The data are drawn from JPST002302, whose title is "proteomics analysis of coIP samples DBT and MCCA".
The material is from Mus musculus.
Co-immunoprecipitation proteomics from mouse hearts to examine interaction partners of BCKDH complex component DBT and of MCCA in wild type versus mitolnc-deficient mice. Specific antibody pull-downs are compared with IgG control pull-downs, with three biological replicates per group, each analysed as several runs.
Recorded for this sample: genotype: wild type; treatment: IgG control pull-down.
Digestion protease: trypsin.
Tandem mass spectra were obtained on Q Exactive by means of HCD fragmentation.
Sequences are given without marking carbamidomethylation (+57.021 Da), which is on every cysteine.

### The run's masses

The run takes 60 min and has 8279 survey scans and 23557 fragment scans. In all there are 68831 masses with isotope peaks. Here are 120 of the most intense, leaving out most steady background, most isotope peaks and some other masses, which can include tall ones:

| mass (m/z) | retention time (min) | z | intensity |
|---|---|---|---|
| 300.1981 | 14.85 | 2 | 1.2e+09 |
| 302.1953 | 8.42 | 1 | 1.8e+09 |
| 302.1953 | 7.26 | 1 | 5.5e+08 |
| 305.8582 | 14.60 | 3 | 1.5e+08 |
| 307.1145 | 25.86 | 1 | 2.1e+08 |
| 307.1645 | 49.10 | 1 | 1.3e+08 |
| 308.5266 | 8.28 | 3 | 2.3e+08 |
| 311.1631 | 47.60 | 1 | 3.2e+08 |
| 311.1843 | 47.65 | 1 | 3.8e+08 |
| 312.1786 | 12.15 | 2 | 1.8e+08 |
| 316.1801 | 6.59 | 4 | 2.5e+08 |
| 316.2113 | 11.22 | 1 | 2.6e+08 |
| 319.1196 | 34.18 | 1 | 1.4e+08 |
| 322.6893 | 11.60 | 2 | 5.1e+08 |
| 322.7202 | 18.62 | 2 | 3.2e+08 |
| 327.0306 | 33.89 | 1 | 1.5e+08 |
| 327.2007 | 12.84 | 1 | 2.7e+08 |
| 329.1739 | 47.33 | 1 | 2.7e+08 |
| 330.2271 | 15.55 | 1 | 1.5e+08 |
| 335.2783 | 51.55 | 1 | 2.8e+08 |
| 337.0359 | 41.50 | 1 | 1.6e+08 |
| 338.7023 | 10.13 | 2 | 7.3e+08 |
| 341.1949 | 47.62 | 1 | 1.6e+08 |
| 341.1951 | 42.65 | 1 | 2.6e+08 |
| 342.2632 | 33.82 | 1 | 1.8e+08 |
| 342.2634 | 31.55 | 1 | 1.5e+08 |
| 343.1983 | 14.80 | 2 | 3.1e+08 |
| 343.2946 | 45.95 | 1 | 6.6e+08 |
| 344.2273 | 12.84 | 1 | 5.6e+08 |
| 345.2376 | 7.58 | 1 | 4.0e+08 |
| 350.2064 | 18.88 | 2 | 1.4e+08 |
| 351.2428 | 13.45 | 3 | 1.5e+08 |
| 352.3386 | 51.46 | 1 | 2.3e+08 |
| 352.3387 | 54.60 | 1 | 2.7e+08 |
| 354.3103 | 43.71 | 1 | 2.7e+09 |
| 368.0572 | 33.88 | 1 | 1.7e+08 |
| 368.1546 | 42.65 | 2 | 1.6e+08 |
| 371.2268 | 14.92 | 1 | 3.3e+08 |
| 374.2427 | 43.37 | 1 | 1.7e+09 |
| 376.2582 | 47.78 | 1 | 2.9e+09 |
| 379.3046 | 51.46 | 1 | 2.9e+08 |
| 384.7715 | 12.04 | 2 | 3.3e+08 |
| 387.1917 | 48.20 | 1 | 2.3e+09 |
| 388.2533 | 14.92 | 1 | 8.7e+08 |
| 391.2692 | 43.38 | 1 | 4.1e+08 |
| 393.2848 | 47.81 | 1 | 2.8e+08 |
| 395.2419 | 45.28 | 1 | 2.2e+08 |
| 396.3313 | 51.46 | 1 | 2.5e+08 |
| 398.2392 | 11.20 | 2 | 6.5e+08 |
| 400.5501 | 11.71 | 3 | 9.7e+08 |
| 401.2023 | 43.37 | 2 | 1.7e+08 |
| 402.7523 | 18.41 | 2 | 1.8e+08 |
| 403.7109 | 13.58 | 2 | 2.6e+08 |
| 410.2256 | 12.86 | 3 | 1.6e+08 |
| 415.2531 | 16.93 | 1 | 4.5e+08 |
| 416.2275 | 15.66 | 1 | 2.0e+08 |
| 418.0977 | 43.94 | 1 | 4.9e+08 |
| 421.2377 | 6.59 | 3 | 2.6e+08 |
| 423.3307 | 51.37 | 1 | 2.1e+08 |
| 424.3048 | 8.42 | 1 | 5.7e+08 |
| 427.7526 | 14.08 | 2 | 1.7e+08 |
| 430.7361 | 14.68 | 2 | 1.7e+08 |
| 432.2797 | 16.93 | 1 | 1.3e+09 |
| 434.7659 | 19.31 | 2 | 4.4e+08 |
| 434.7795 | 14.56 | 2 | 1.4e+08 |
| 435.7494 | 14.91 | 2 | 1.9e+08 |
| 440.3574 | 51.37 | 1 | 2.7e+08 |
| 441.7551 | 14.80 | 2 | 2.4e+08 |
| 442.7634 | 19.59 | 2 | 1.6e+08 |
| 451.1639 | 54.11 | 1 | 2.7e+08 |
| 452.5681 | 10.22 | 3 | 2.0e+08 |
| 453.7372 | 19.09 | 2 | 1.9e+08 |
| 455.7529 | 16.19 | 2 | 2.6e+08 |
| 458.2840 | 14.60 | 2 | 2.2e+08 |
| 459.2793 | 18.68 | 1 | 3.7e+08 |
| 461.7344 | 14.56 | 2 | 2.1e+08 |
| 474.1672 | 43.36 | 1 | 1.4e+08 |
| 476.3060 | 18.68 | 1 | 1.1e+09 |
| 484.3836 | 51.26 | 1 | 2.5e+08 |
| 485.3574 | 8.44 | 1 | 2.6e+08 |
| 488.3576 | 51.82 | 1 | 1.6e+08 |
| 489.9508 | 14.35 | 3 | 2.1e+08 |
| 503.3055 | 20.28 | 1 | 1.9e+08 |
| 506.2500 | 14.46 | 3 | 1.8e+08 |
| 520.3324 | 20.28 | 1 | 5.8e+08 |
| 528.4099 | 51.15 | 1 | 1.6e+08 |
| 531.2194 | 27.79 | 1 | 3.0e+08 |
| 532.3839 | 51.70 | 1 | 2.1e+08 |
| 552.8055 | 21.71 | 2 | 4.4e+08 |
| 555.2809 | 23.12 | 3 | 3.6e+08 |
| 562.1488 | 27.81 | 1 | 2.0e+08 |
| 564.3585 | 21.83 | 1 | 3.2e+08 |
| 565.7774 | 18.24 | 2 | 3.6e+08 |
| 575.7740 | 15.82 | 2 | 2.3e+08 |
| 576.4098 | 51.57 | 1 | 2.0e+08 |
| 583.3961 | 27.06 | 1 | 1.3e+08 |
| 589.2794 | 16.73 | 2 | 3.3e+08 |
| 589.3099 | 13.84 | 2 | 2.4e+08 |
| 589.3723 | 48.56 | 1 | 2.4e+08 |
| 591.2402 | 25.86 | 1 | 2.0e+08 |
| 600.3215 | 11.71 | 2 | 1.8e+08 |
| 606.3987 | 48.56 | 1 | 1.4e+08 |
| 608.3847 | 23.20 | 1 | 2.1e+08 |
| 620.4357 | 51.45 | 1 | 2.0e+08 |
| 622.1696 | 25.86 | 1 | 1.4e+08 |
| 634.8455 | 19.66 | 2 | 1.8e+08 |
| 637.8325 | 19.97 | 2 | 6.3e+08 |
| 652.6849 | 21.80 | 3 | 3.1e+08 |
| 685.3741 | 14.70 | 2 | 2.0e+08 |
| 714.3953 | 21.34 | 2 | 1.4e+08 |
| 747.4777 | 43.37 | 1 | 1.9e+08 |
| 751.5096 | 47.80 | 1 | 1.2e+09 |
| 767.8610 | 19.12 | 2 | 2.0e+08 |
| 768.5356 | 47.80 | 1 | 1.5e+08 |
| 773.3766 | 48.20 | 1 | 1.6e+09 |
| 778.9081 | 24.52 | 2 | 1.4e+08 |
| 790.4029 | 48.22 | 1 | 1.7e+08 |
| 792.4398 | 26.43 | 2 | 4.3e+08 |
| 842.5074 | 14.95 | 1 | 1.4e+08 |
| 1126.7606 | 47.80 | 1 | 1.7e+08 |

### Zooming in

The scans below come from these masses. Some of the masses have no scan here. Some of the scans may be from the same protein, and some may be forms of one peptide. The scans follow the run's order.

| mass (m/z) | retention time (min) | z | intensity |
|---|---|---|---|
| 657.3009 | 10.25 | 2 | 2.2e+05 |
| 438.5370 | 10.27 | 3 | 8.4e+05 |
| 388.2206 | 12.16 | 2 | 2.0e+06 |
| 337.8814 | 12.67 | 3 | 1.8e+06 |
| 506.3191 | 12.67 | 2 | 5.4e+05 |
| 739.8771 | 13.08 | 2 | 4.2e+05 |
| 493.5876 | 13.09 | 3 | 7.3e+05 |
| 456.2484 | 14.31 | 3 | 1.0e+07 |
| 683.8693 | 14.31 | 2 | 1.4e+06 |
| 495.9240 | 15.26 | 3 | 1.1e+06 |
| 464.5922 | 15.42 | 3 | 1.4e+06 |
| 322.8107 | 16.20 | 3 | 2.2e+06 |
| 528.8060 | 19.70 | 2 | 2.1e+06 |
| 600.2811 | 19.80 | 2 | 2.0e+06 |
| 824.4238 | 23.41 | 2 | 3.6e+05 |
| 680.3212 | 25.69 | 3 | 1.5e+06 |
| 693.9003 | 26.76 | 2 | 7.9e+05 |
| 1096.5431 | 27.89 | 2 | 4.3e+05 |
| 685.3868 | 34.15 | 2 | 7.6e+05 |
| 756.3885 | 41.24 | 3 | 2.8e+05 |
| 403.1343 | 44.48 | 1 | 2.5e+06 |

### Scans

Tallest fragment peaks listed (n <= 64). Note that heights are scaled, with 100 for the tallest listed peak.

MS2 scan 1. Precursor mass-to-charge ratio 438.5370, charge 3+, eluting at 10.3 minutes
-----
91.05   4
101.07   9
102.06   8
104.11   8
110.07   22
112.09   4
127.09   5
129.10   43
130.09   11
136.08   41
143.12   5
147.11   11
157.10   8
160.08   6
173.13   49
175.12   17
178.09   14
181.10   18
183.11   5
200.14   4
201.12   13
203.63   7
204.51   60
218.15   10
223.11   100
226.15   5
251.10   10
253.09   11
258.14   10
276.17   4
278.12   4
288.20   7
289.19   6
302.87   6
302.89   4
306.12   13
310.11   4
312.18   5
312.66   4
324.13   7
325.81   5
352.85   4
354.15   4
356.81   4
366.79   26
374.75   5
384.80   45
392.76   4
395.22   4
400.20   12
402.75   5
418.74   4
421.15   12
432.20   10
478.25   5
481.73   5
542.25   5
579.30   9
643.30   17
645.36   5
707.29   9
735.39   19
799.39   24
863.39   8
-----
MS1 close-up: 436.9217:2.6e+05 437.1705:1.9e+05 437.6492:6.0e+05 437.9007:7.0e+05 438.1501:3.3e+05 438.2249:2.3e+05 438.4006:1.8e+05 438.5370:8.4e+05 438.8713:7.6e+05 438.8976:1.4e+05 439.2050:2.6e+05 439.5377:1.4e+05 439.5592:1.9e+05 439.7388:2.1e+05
Ions assigned:
ion	m/z
immonium H	110.07
immonium R-17	112.09
immonium Y	136.08
y1	175.12
a2	223.11
b2	251.10
int(TVG)	258.14
y2	312.18
y5^2+	354.15
y3-64	395.22
y7-64^2+	400.20
y7^2+	432.20
y8^2+	481.73
y4-64	542.25
y5-64	643.30
y5	707.29
y7-64	799.39
y7	863.39
Interpretation: SYTVGVTM(ox)M(ox)HR, probability 0.99

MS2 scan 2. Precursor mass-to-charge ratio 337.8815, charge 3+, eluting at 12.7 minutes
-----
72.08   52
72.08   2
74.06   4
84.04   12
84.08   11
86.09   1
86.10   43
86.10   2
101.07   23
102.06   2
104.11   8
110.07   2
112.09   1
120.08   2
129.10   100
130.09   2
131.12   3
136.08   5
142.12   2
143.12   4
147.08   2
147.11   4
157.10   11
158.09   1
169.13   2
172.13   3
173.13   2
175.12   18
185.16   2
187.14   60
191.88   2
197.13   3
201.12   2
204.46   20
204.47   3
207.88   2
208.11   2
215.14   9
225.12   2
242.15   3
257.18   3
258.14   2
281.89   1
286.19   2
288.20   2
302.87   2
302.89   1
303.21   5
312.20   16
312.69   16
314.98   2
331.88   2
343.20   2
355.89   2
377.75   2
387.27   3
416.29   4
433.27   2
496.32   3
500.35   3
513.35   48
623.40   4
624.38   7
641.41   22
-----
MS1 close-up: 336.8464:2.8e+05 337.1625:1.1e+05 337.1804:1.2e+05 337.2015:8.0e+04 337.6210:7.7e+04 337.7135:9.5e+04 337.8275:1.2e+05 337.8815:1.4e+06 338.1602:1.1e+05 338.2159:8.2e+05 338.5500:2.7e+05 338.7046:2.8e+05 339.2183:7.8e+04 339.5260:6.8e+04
Ions assigned:
ion	m/z
immonium V	72.08
immonium T	74.06
immonium Q-17	84.04
immonium K-17	84.08
immonium L/I	86.10
immonium Q	101.07
immonium R-17	112.09
a2	129.10
b2	157.10
y1-17	158.09
int(VT-28)	173.13
y1	175.12
int(TI-28)	187.14
int(TI-18)	197.13
int(VT)	201.12
int(TI)	215.14
int(IQ)	242.15
y4^2+	257.18
b3	258.14
y2-17	286.19
y2	303.21
y5-17^2+	312.69
parent-18^3+	331.88
int(TIQ)	343.20
y6^2+	377.75
y3	416.29
y4-17	496.32
y4	513.35
y5-17	624.38
y5	641.41
Interpretation: GVTIQPLKR, probability 0.99

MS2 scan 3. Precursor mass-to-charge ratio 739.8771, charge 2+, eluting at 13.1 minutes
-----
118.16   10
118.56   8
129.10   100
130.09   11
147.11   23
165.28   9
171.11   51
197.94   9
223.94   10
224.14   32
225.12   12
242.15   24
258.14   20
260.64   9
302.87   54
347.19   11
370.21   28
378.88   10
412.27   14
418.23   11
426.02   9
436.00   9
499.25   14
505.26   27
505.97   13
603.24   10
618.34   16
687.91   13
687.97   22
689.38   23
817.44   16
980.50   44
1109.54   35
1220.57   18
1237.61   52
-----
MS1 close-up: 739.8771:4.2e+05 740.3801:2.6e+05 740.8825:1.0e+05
Ions assigned:
ion	m/z
y1-18	129.10
y1-17	130.09
y1	147.11
b2-18	224.14
b2-17	225.12
b2	242.15
y2-18	258.14
y3	347.19
b3	370.21
y4	418.23
b4	499.25
y5	505.26
y6	618.34
y7	689.38
y8	817.44
y9	980.50
y10	1109.54
y11-17	1220.57
y11	1237.61
Interpretation: (ac)-AKQEYQALSAAEK, probability 0.80 or AK(ac)QEYQALSAAEK, probability 0.05

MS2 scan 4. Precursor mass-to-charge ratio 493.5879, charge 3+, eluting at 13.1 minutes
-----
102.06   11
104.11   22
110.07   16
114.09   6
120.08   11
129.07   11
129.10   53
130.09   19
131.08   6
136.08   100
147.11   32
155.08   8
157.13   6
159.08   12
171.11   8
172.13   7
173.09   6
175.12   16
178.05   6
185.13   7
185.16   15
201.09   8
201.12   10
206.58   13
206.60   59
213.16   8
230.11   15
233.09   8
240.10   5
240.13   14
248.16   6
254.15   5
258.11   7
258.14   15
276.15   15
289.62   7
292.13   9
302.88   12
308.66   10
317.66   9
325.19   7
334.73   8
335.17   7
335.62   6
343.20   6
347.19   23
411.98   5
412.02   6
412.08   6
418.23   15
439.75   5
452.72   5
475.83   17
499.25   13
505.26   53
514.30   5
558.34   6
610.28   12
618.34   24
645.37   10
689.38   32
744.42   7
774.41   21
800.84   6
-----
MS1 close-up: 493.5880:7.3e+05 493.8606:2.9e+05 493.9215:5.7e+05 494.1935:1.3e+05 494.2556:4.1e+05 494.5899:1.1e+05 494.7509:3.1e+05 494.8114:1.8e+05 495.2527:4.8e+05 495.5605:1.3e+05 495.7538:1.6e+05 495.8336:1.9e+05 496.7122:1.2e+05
Ions assigned:
ion	m/z
immonium E	102.06
y1-18	129.10
y1-17	130.09
immonium Y	136.08
y1	147.11
int(SAA)	230.11
y2-18	258.14
y2	276.15
int(ALSA)	343.20
y3	347.19
y4	418.23
b4	499.25
y5	505.26
y6	618.34
y7	689.38
Interpretation: (ac)-AKQEYQALSAAEK, probability 0.85

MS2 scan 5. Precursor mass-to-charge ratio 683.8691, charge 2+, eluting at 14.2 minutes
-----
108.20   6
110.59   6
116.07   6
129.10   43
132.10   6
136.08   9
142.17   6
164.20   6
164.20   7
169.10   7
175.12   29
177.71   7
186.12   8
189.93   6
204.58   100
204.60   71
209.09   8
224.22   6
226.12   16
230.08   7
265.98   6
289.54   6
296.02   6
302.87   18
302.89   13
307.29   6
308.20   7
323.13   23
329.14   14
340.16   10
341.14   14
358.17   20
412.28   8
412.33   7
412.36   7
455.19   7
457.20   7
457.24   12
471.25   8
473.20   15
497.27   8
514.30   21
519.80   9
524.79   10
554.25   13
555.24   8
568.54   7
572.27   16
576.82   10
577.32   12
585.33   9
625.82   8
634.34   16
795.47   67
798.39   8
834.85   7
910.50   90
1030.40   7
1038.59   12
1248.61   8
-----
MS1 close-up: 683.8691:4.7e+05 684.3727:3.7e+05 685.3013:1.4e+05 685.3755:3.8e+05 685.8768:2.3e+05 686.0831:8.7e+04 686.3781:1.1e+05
Ions assigned:
ion	m/z
y1	175.12
b3	329.14
int(N(deam)NK)	358.17
b4	457.24
int(NKDL)	471.25
int(N(deam)NKD)	473.20
y4-17	497.27
y4	514.30
y9^2+	519.80
b5-18	554.25
b5-17	555.24
b5	572.27
y10^2+	576.82
y10^2+ isotope	577.32
y5	585.33
y11-17^2+	625.82
y11^2+	634.34
y7	795.47
y8	910.50
y9	1038.59
Interpretation: VN(deam)NKDLPAPIER, probability 0.85 or VNN(deam)KDLPAPIER, probability 0.10

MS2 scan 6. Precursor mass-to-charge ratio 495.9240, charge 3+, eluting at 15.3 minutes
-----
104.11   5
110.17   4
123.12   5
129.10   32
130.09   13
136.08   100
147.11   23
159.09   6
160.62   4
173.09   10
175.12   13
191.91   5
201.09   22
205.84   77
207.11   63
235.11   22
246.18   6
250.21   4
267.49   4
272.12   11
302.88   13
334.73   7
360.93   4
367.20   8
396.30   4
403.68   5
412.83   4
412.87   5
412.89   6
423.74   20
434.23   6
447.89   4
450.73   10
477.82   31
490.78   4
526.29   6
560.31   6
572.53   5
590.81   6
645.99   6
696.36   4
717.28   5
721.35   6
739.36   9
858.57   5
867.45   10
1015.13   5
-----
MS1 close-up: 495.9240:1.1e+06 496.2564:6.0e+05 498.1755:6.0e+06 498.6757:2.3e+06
Ions assigned:
ion	m/z
y1-18	129.10
y1-17	130.09
immonium Y	136.08
y1	147.11
int(AE-28)	173.09
int(AE)	201.09
a2	207.11
b2	235.11
y2	246.18
int(AEA)	272.12
y7^2+	434.23
y8^2+	490.78
y9^2+	526.29
y10^2+	590.81
y6-18	721.35
y6	739.36
y7	867.45
Interpretation: AYAEALKENSYVK, probability 0.99

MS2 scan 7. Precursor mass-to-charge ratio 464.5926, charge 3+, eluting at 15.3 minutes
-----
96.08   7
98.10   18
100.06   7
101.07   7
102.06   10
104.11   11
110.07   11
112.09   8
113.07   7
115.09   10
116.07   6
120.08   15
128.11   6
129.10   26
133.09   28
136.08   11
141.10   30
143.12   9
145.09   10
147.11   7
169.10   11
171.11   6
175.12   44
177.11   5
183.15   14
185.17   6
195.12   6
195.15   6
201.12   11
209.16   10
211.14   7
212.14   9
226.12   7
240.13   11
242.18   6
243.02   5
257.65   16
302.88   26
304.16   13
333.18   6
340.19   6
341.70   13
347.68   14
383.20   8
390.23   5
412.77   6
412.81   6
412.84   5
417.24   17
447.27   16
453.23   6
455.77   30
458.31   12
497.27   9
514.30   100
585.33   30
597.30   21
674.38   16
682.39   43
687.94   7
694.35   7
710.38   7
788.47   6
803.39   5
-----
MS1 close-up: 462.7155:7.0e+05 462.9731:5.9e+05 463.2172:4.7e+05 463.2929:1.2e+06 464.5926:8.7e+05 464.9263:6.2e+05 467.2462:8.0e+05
Relative to scan 5, the neutral mass is about 25.03 Da heavier. The peaks in common include scan 5's y1, y4 and y5. Moved by the same mass: scan 5's b5 to 597.30.
Ions assigned:
ion	m/z
a1	98.10
immonium E	102.06
immonium R-17	112.09
int(PA-28)	141.10
int(PA)	169.10
y1	175.12
int(LP-28)	183.15
int(LP)	211.14
a2	212.14
b2	240.13
y4^2+	257.65
y2	304.16
y6-17^2+	333.18
int(PIE)	340.19
y6^2+	341.70
y3	417.24
y4-17	497.27
y4	514.30
y5	585.33
b5	597.30
y6	682.39
b6	710.38
Interpretation: (+26)-VNNKDLPAPIER, probability 0.85

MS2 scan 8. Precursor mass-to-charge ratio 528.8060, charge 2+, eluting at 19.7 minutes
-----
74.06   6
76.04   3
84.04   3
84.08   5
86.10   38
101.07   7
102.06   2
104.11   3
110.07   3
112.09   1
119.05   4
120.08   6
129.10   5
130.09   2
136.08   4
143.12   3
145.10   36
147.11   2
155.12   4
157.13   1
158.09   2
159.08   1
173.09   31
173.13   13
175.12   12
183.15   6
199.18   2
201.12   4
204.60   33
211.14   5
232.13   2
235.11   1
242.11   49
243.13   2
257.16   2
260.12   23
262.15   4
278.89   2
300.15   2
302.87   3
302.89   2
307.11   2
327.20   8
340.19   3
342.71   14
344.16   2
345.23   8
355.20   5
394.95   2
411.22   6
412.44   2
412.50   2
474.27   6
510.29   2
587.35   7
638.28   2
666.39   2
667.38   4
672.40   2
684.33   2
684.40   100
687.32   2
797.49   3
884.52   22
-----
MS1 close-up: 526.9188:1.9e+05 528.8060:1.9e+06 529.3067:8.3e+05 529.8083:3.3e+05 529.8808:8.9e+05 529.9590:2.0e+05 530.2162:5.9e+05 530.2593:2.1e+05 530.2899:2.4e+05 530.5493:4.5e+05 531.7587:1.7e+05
Ions assigned:
ion	m/z
a1	74.06
immonium E-18	84.04
immonium L/I	86.10
immonium E	102.06
immonium R-17	112.09
a2	145.10
y1-17	158.09
int(AS)	159.08
b2	173.09
int(SI-28)	173.13
y1	175.12
int(IP-28)	183.15
int(SI)	201.12
int(IP)	211.14
a3	232.13
b3-18	242.11
int(LE)	243.13
y2-17	257.16
b3	260.12
int(EAV)	300.15
int(PLE)	340.19
y6^2+	342.71
y3	345.23
b4-18	355.20
int(PLEA)	411.22
y4	474.27
int(PLEAV)	510.29
y5	587.35
y6-18	666.39
y6-17	667.38
y6	684.40
y7	797.49
y8	884.52
Interpretation: TASIPLEAVR, probability 0.99

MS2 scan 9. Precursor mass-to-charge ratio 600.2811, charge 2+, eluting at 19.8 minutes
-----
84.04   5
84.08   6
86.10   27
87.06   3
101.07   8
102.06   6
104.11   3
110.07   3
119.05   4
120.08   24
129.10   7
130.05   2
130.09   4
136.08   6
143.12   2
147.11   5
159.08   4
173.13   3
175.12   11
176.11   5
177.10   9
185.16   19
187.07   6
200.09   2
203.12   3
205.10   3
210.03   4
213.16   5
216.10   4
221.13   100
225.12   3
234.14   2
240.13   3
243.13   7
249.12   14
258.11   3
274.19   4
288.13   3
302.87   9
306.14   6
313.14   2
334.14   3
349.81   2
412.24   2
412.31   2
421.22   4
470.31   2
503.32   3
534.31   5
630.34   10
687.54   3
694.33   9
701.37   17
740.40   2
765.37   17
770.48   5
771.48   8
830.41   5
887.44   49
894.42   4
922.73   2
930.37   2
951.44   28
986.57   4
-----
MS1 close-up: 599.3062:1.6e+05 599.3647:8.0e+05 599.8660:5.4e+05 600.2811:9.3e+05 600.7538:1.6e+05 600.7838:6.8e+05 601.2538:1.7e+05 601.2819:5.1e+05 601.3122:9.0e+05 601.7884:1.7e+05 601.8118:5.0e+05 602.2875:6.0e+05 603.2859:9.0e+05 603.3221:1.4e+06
Ions assigned:
ion	m/z
immonium E-18	84.04
immonium L/I	86.10
immonium E	102.06
immonium F	120.08
int(GE-28)	159.08
y1	175.12
int(FG-28)	177.10
int(GE)	187.07
int(FG)	205.10
a2	221.13
b2	249.12
int(GEA)	258.11
y2	274.19
b3-18	288.13
b3	306.14
int(FGE)	334.14
y3	421.22
y4-64	470.31
y4	534.31
y5-64	630.34
y5	694.33
y6-64	701.37
y6	765.37
y7-64	830.41
y8-64	887.44
y7	894.42
y8	951.44
Interpretation: TFGEACLM(ox)VR, probability 0.99

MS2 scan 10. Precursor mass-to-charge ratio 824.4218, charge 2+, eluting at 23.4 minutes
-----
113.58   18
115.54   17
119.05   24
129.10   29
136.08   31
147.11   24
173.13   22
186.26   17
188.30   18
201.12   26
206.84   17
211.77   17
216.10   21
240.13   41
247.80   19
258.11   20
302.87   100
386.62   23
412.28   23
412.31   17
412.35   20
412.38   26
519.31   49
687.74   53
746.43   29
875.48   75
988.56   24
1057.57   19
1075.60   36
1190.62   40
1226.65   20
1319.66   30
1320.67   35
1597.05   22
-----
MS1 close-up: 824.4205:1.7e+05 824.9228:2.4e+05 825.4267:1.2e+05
Ions assigned:
ion	m/z
y1-18	129.10
y1	147.11
a2	173.13
b2	201.12
int(SGA)	216.10
b3-18	240.13
int(GAE)	258.11
y5	519.31
y7	746.43
y8	875.48
y9	988.56
y10-18	1057.57
y10	1075.60
y11	1190.62
y12	1319.66
y12 isotope	1320.67
Interpretation: ISGAEDSIENIGTTIK, probability 0.99

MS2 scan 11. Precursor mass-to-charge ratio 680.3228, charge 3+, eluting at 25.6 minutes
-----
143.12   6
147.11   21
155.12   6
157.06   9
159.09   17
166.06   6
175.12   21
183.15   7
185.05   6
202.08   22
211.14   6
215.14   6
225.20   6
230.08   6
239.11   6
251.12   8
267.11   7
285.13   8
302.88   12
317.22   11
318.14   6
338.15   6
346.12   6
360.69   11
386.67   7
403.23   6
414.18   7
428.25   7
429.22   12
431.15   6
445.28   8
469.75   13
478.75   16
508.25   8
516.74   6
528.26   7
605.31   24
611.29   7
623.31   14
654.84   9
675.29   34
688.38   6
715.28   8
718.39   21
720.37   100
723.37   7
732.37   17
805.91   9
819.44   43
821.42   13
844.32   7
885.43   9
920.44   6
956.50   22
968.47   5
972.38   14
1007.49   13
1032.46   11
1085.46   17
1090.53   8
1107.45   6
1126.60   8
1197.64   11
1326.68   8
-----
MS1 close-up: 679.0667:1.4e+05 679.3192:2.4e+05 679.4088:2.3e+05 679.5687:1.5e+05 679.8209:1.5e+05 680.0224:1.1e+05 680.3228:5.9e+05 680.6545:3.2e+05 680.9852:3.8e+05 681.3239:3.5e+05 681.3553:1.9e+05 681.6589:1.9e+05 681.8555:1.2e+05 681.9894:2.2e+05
Ions assigned:
ion	m/z
a2	143.12
immonium W	159.09
y1	175.12
int(PGY)	318.14
b6^2+	338.15
y6^2+	360.69
b7^2+	386.67
y3	403.23
b9^2+	516.74
b5	528.26
y5-18	605.31
b6-64	611.29
y5	623.31
b6	675.29
y6	720.37
y7	821.42
b8	885.43
b9-64	968.47
y8	1007.49
b9	1032.46
y9-64	1090.53
Interpretation: AVYHGM(ox)PLM(ox)WTPGYLDR, probability 0.99

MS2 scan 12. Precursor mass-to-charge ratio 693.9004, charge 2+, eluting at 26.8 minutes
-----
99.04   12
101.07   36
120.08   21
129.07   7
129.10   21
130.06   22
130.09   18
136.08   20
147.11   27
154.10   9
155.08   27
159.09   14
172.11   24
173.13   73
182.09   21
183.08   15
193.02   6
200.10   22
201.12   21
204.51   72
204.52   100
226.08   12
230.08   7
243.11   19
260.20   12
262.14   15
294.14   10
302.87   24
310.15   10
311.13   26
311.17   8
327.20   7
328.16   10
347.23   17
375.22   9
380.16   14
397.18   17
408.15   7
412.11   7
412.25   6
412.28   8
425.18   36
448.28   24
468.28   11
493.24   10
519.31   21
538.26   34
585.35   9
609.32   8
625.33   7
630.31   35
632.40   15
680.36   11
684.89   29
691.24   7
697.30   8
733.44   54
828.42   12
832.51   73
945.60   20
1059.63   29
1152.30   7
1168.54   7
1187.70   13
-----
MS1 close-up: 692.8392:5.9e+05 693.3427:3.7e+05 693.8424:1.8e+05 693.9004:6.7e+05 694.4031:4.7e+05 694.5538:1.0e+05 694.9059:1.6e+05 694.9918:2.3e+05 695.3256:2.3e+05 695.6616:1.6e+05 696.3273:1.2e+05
Ions assigned:
ion	m/z
a1	101.07
y1-18	129.10
y1-17	130.09
y1	147.11
a2	172.11
int(VT-28)	173.13
b2-18	182.09
b2-17	183.08
b2	200.10
int(VT)	201.12
int(QN)	243.11
y2	260.20
b3-18	310.15
b3-17	311.13
int(NIV)	327.20
b3	328.16
y3	347.23
b4-17	425.18
y4	448.28
y5	519.31
b5-17	538.26
y11-18^2+	585.35
y6	632.40
parent-18^2+	684.89
y7	733.44
y8	832.51
y9	945.60
y10	1059.63
y11	1187.70
Interpretation: QAQNIVTLATSIK, probability 0.99

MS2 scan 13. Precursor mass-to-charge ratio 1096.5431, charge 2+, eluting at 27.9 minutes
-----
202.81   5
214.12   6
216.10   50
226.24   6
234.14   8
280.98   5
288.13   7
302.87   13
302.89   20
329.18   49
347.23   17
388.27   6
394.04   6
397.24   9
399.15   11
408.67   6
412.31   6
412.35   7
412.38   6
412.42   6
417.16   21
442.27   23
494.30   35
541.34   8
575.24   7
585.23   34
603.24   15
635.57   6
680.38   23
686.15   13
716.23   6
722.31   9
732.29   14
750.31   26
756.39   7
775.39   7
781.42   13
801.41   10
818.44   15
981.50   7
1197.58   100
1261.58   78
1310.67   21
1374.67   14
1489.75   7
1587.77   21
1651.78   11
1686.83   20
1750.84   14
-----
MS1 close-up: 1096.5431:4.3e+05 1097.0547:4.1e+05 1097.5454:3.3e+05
Ions assigned:
ion	m/z
b2	216.10
b3	329.18
b4	442.27
b5	541.34
y6	775.39
b7-17	801.41
b7	818.44
y10-64	1197.58
y10	1261.58
y11-64	1310.67
y11	1374.67
y13-64	1587.77
y13	1651.78
y14-64	1686.83
y14	1750.84
Interpretation: TNLIVNYLPQNM(ox)TQEELR, probability 0.80

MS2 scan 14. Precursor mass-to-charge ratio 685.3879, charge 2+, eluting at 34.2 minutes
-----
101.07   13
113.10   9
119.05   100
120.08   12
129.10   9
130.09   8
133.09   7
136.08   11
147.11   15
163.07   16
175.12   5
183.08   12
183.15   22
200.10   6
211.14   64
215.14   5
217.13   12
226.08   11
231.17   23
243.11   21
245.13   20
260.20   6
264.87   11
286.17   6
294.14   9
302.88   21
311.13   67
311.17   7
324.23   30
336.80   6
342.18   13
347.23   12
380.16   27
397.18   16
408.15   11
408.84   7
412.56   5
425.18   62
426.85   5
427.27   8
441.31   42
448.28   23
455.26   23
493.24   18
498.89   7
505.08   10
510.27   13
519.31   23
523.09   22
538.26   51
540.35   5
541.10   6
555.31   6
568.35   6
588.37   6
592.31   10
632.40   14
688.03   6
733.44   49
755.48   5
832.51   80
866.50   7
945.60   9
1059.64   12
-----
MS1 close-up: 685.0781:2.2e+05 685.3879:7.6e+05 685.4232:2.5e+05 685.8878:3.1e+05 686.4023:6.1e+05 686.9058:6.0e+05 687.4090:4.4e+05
Compared with scan 12, this peptide measures about 17.03 Da lighter. Shared peaks include scan 12's y3, y4, y5, y6, y7, y8, y9 and y10. Moved by the same mass: that scan's b2 to 183.08, b3 to 311.13.
Ions assigned:
ion	m/z
immonium Q	101.07
y1-18	129.10
y1-17	130.09
y1	147.11
b2	183.08
y2	260.20
int(TLA)	286.17
b3	311.13
y3	347.23
a4	397.18
b4-17	408.15
b4	425.18
y4	448.28
int(QNIV)	455.26
a5	510.27
y5	519.31
b5	538.26
y6	632.40
y7	733.44
y8	832.51
y9	945.60
y10	1059.64
Interpretation: (pyro)-QAQNIVTLATSIK, probability 0.99

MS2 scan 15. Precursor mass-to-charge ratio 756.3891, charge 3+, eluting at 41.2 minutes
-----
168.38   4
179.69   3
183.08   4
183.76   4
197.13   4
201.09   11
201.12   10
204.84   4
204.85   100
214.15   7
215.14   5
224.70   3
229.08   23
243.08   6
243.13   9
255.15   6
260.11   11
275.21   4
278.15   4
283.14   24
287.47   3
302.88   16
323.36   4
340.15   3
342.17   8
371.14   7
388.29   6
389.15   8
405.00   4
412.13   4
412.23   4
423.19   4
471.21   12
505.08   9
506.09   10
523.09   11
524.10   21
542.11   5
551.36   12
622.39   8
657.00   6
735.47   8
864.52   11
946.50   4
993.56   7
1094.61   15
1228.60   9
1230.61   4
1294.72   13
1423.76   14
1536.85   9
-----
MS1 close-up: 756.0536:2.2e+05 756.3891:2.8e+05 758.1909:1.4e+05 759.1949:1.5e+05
Ions assigned:
ion	m/z
y2	275.21
y3	388.29
y4	551.36
y5	622.39
y6	735.47
y7	864.52
y8	993.56
Interpretation: TDLEMQIESLNEELAYLKK, probability 0.90

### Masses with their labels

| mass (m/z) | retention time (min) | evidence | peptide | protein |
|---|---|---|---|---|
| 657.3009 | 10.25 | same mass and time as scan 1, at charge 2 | SYTVGVTM(ox)M(ox)HR | Serpinh1 |
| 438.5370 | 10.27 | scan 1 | SYTVGVTM(ox)M(ox)HR | Serpinh1 |
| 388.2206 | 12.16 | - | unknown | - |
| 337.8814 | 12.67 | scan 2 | GVTIQPLKR | Mrpl15 |
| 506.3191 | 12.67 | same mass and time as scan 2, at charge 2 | GVTIQPLKR | Mrpl15 |
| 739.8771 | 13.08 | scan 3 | (ac)-AKQEYQALSAAEK (site uncertain) | Mrps27 |
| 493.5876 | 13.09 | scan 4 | (ac)-AKQEYQALSAAEK | Mrps27 |
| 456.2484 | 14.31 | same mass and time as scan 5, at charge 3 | VN(deam)NKDLPAPIER (site uncertain) | Ighg2a (or a close relative) |
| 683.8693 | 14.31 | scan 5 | VN(deam)NKDLPAPIER (site uncertain) | Ighg2a (or a close relative) |
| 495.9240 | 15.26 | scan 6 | AYAEALKENSYVK | Tmod1 |
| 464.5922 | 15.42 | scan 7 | (+26)-VNNKDLPAPIER | Ighg2a (or a close relative) |
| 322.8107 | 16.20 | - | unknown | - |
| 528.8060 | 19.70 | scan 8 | TASIPLEAVR | Mrpl38 |
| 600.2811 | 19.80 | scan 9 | TFGEACLM(ox)VR | Dap3 |
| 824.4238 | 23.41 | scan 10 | ISGAEDSIENIGTTIK | LINE-1 retrotransposable element ORF1 protein (O08905) |
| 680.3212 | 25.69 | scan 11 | AVYHGM(ox)PLM(ox)WTPGYLDR | Mrps27 |
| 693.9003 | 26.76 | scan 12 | QAQNIVTLATSIK | Clybl |
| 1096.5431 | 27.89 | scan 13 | TNLIVNYLPQNM(ox)TQEELR (uncertain) | Elavl1, if the peptide is right |
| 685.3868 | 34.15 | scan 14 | (pyro)-QAQNIVTLATSIK | Clybl |
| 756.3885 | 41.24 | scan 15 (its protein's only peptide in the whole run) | TDLEMQIESLNEELAYLKK | Krt13 (or a close relative), a contaminant (rests on one peptide) |
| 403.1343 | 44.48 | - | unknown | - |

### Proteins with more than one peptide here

- Scans 3, 4 and 11: 2 peptides of Small ribosomal subunit protein mS27 (Mrps27, Q8BK72). These scans cover residues 242-258 and 401-413 of its 415 residues.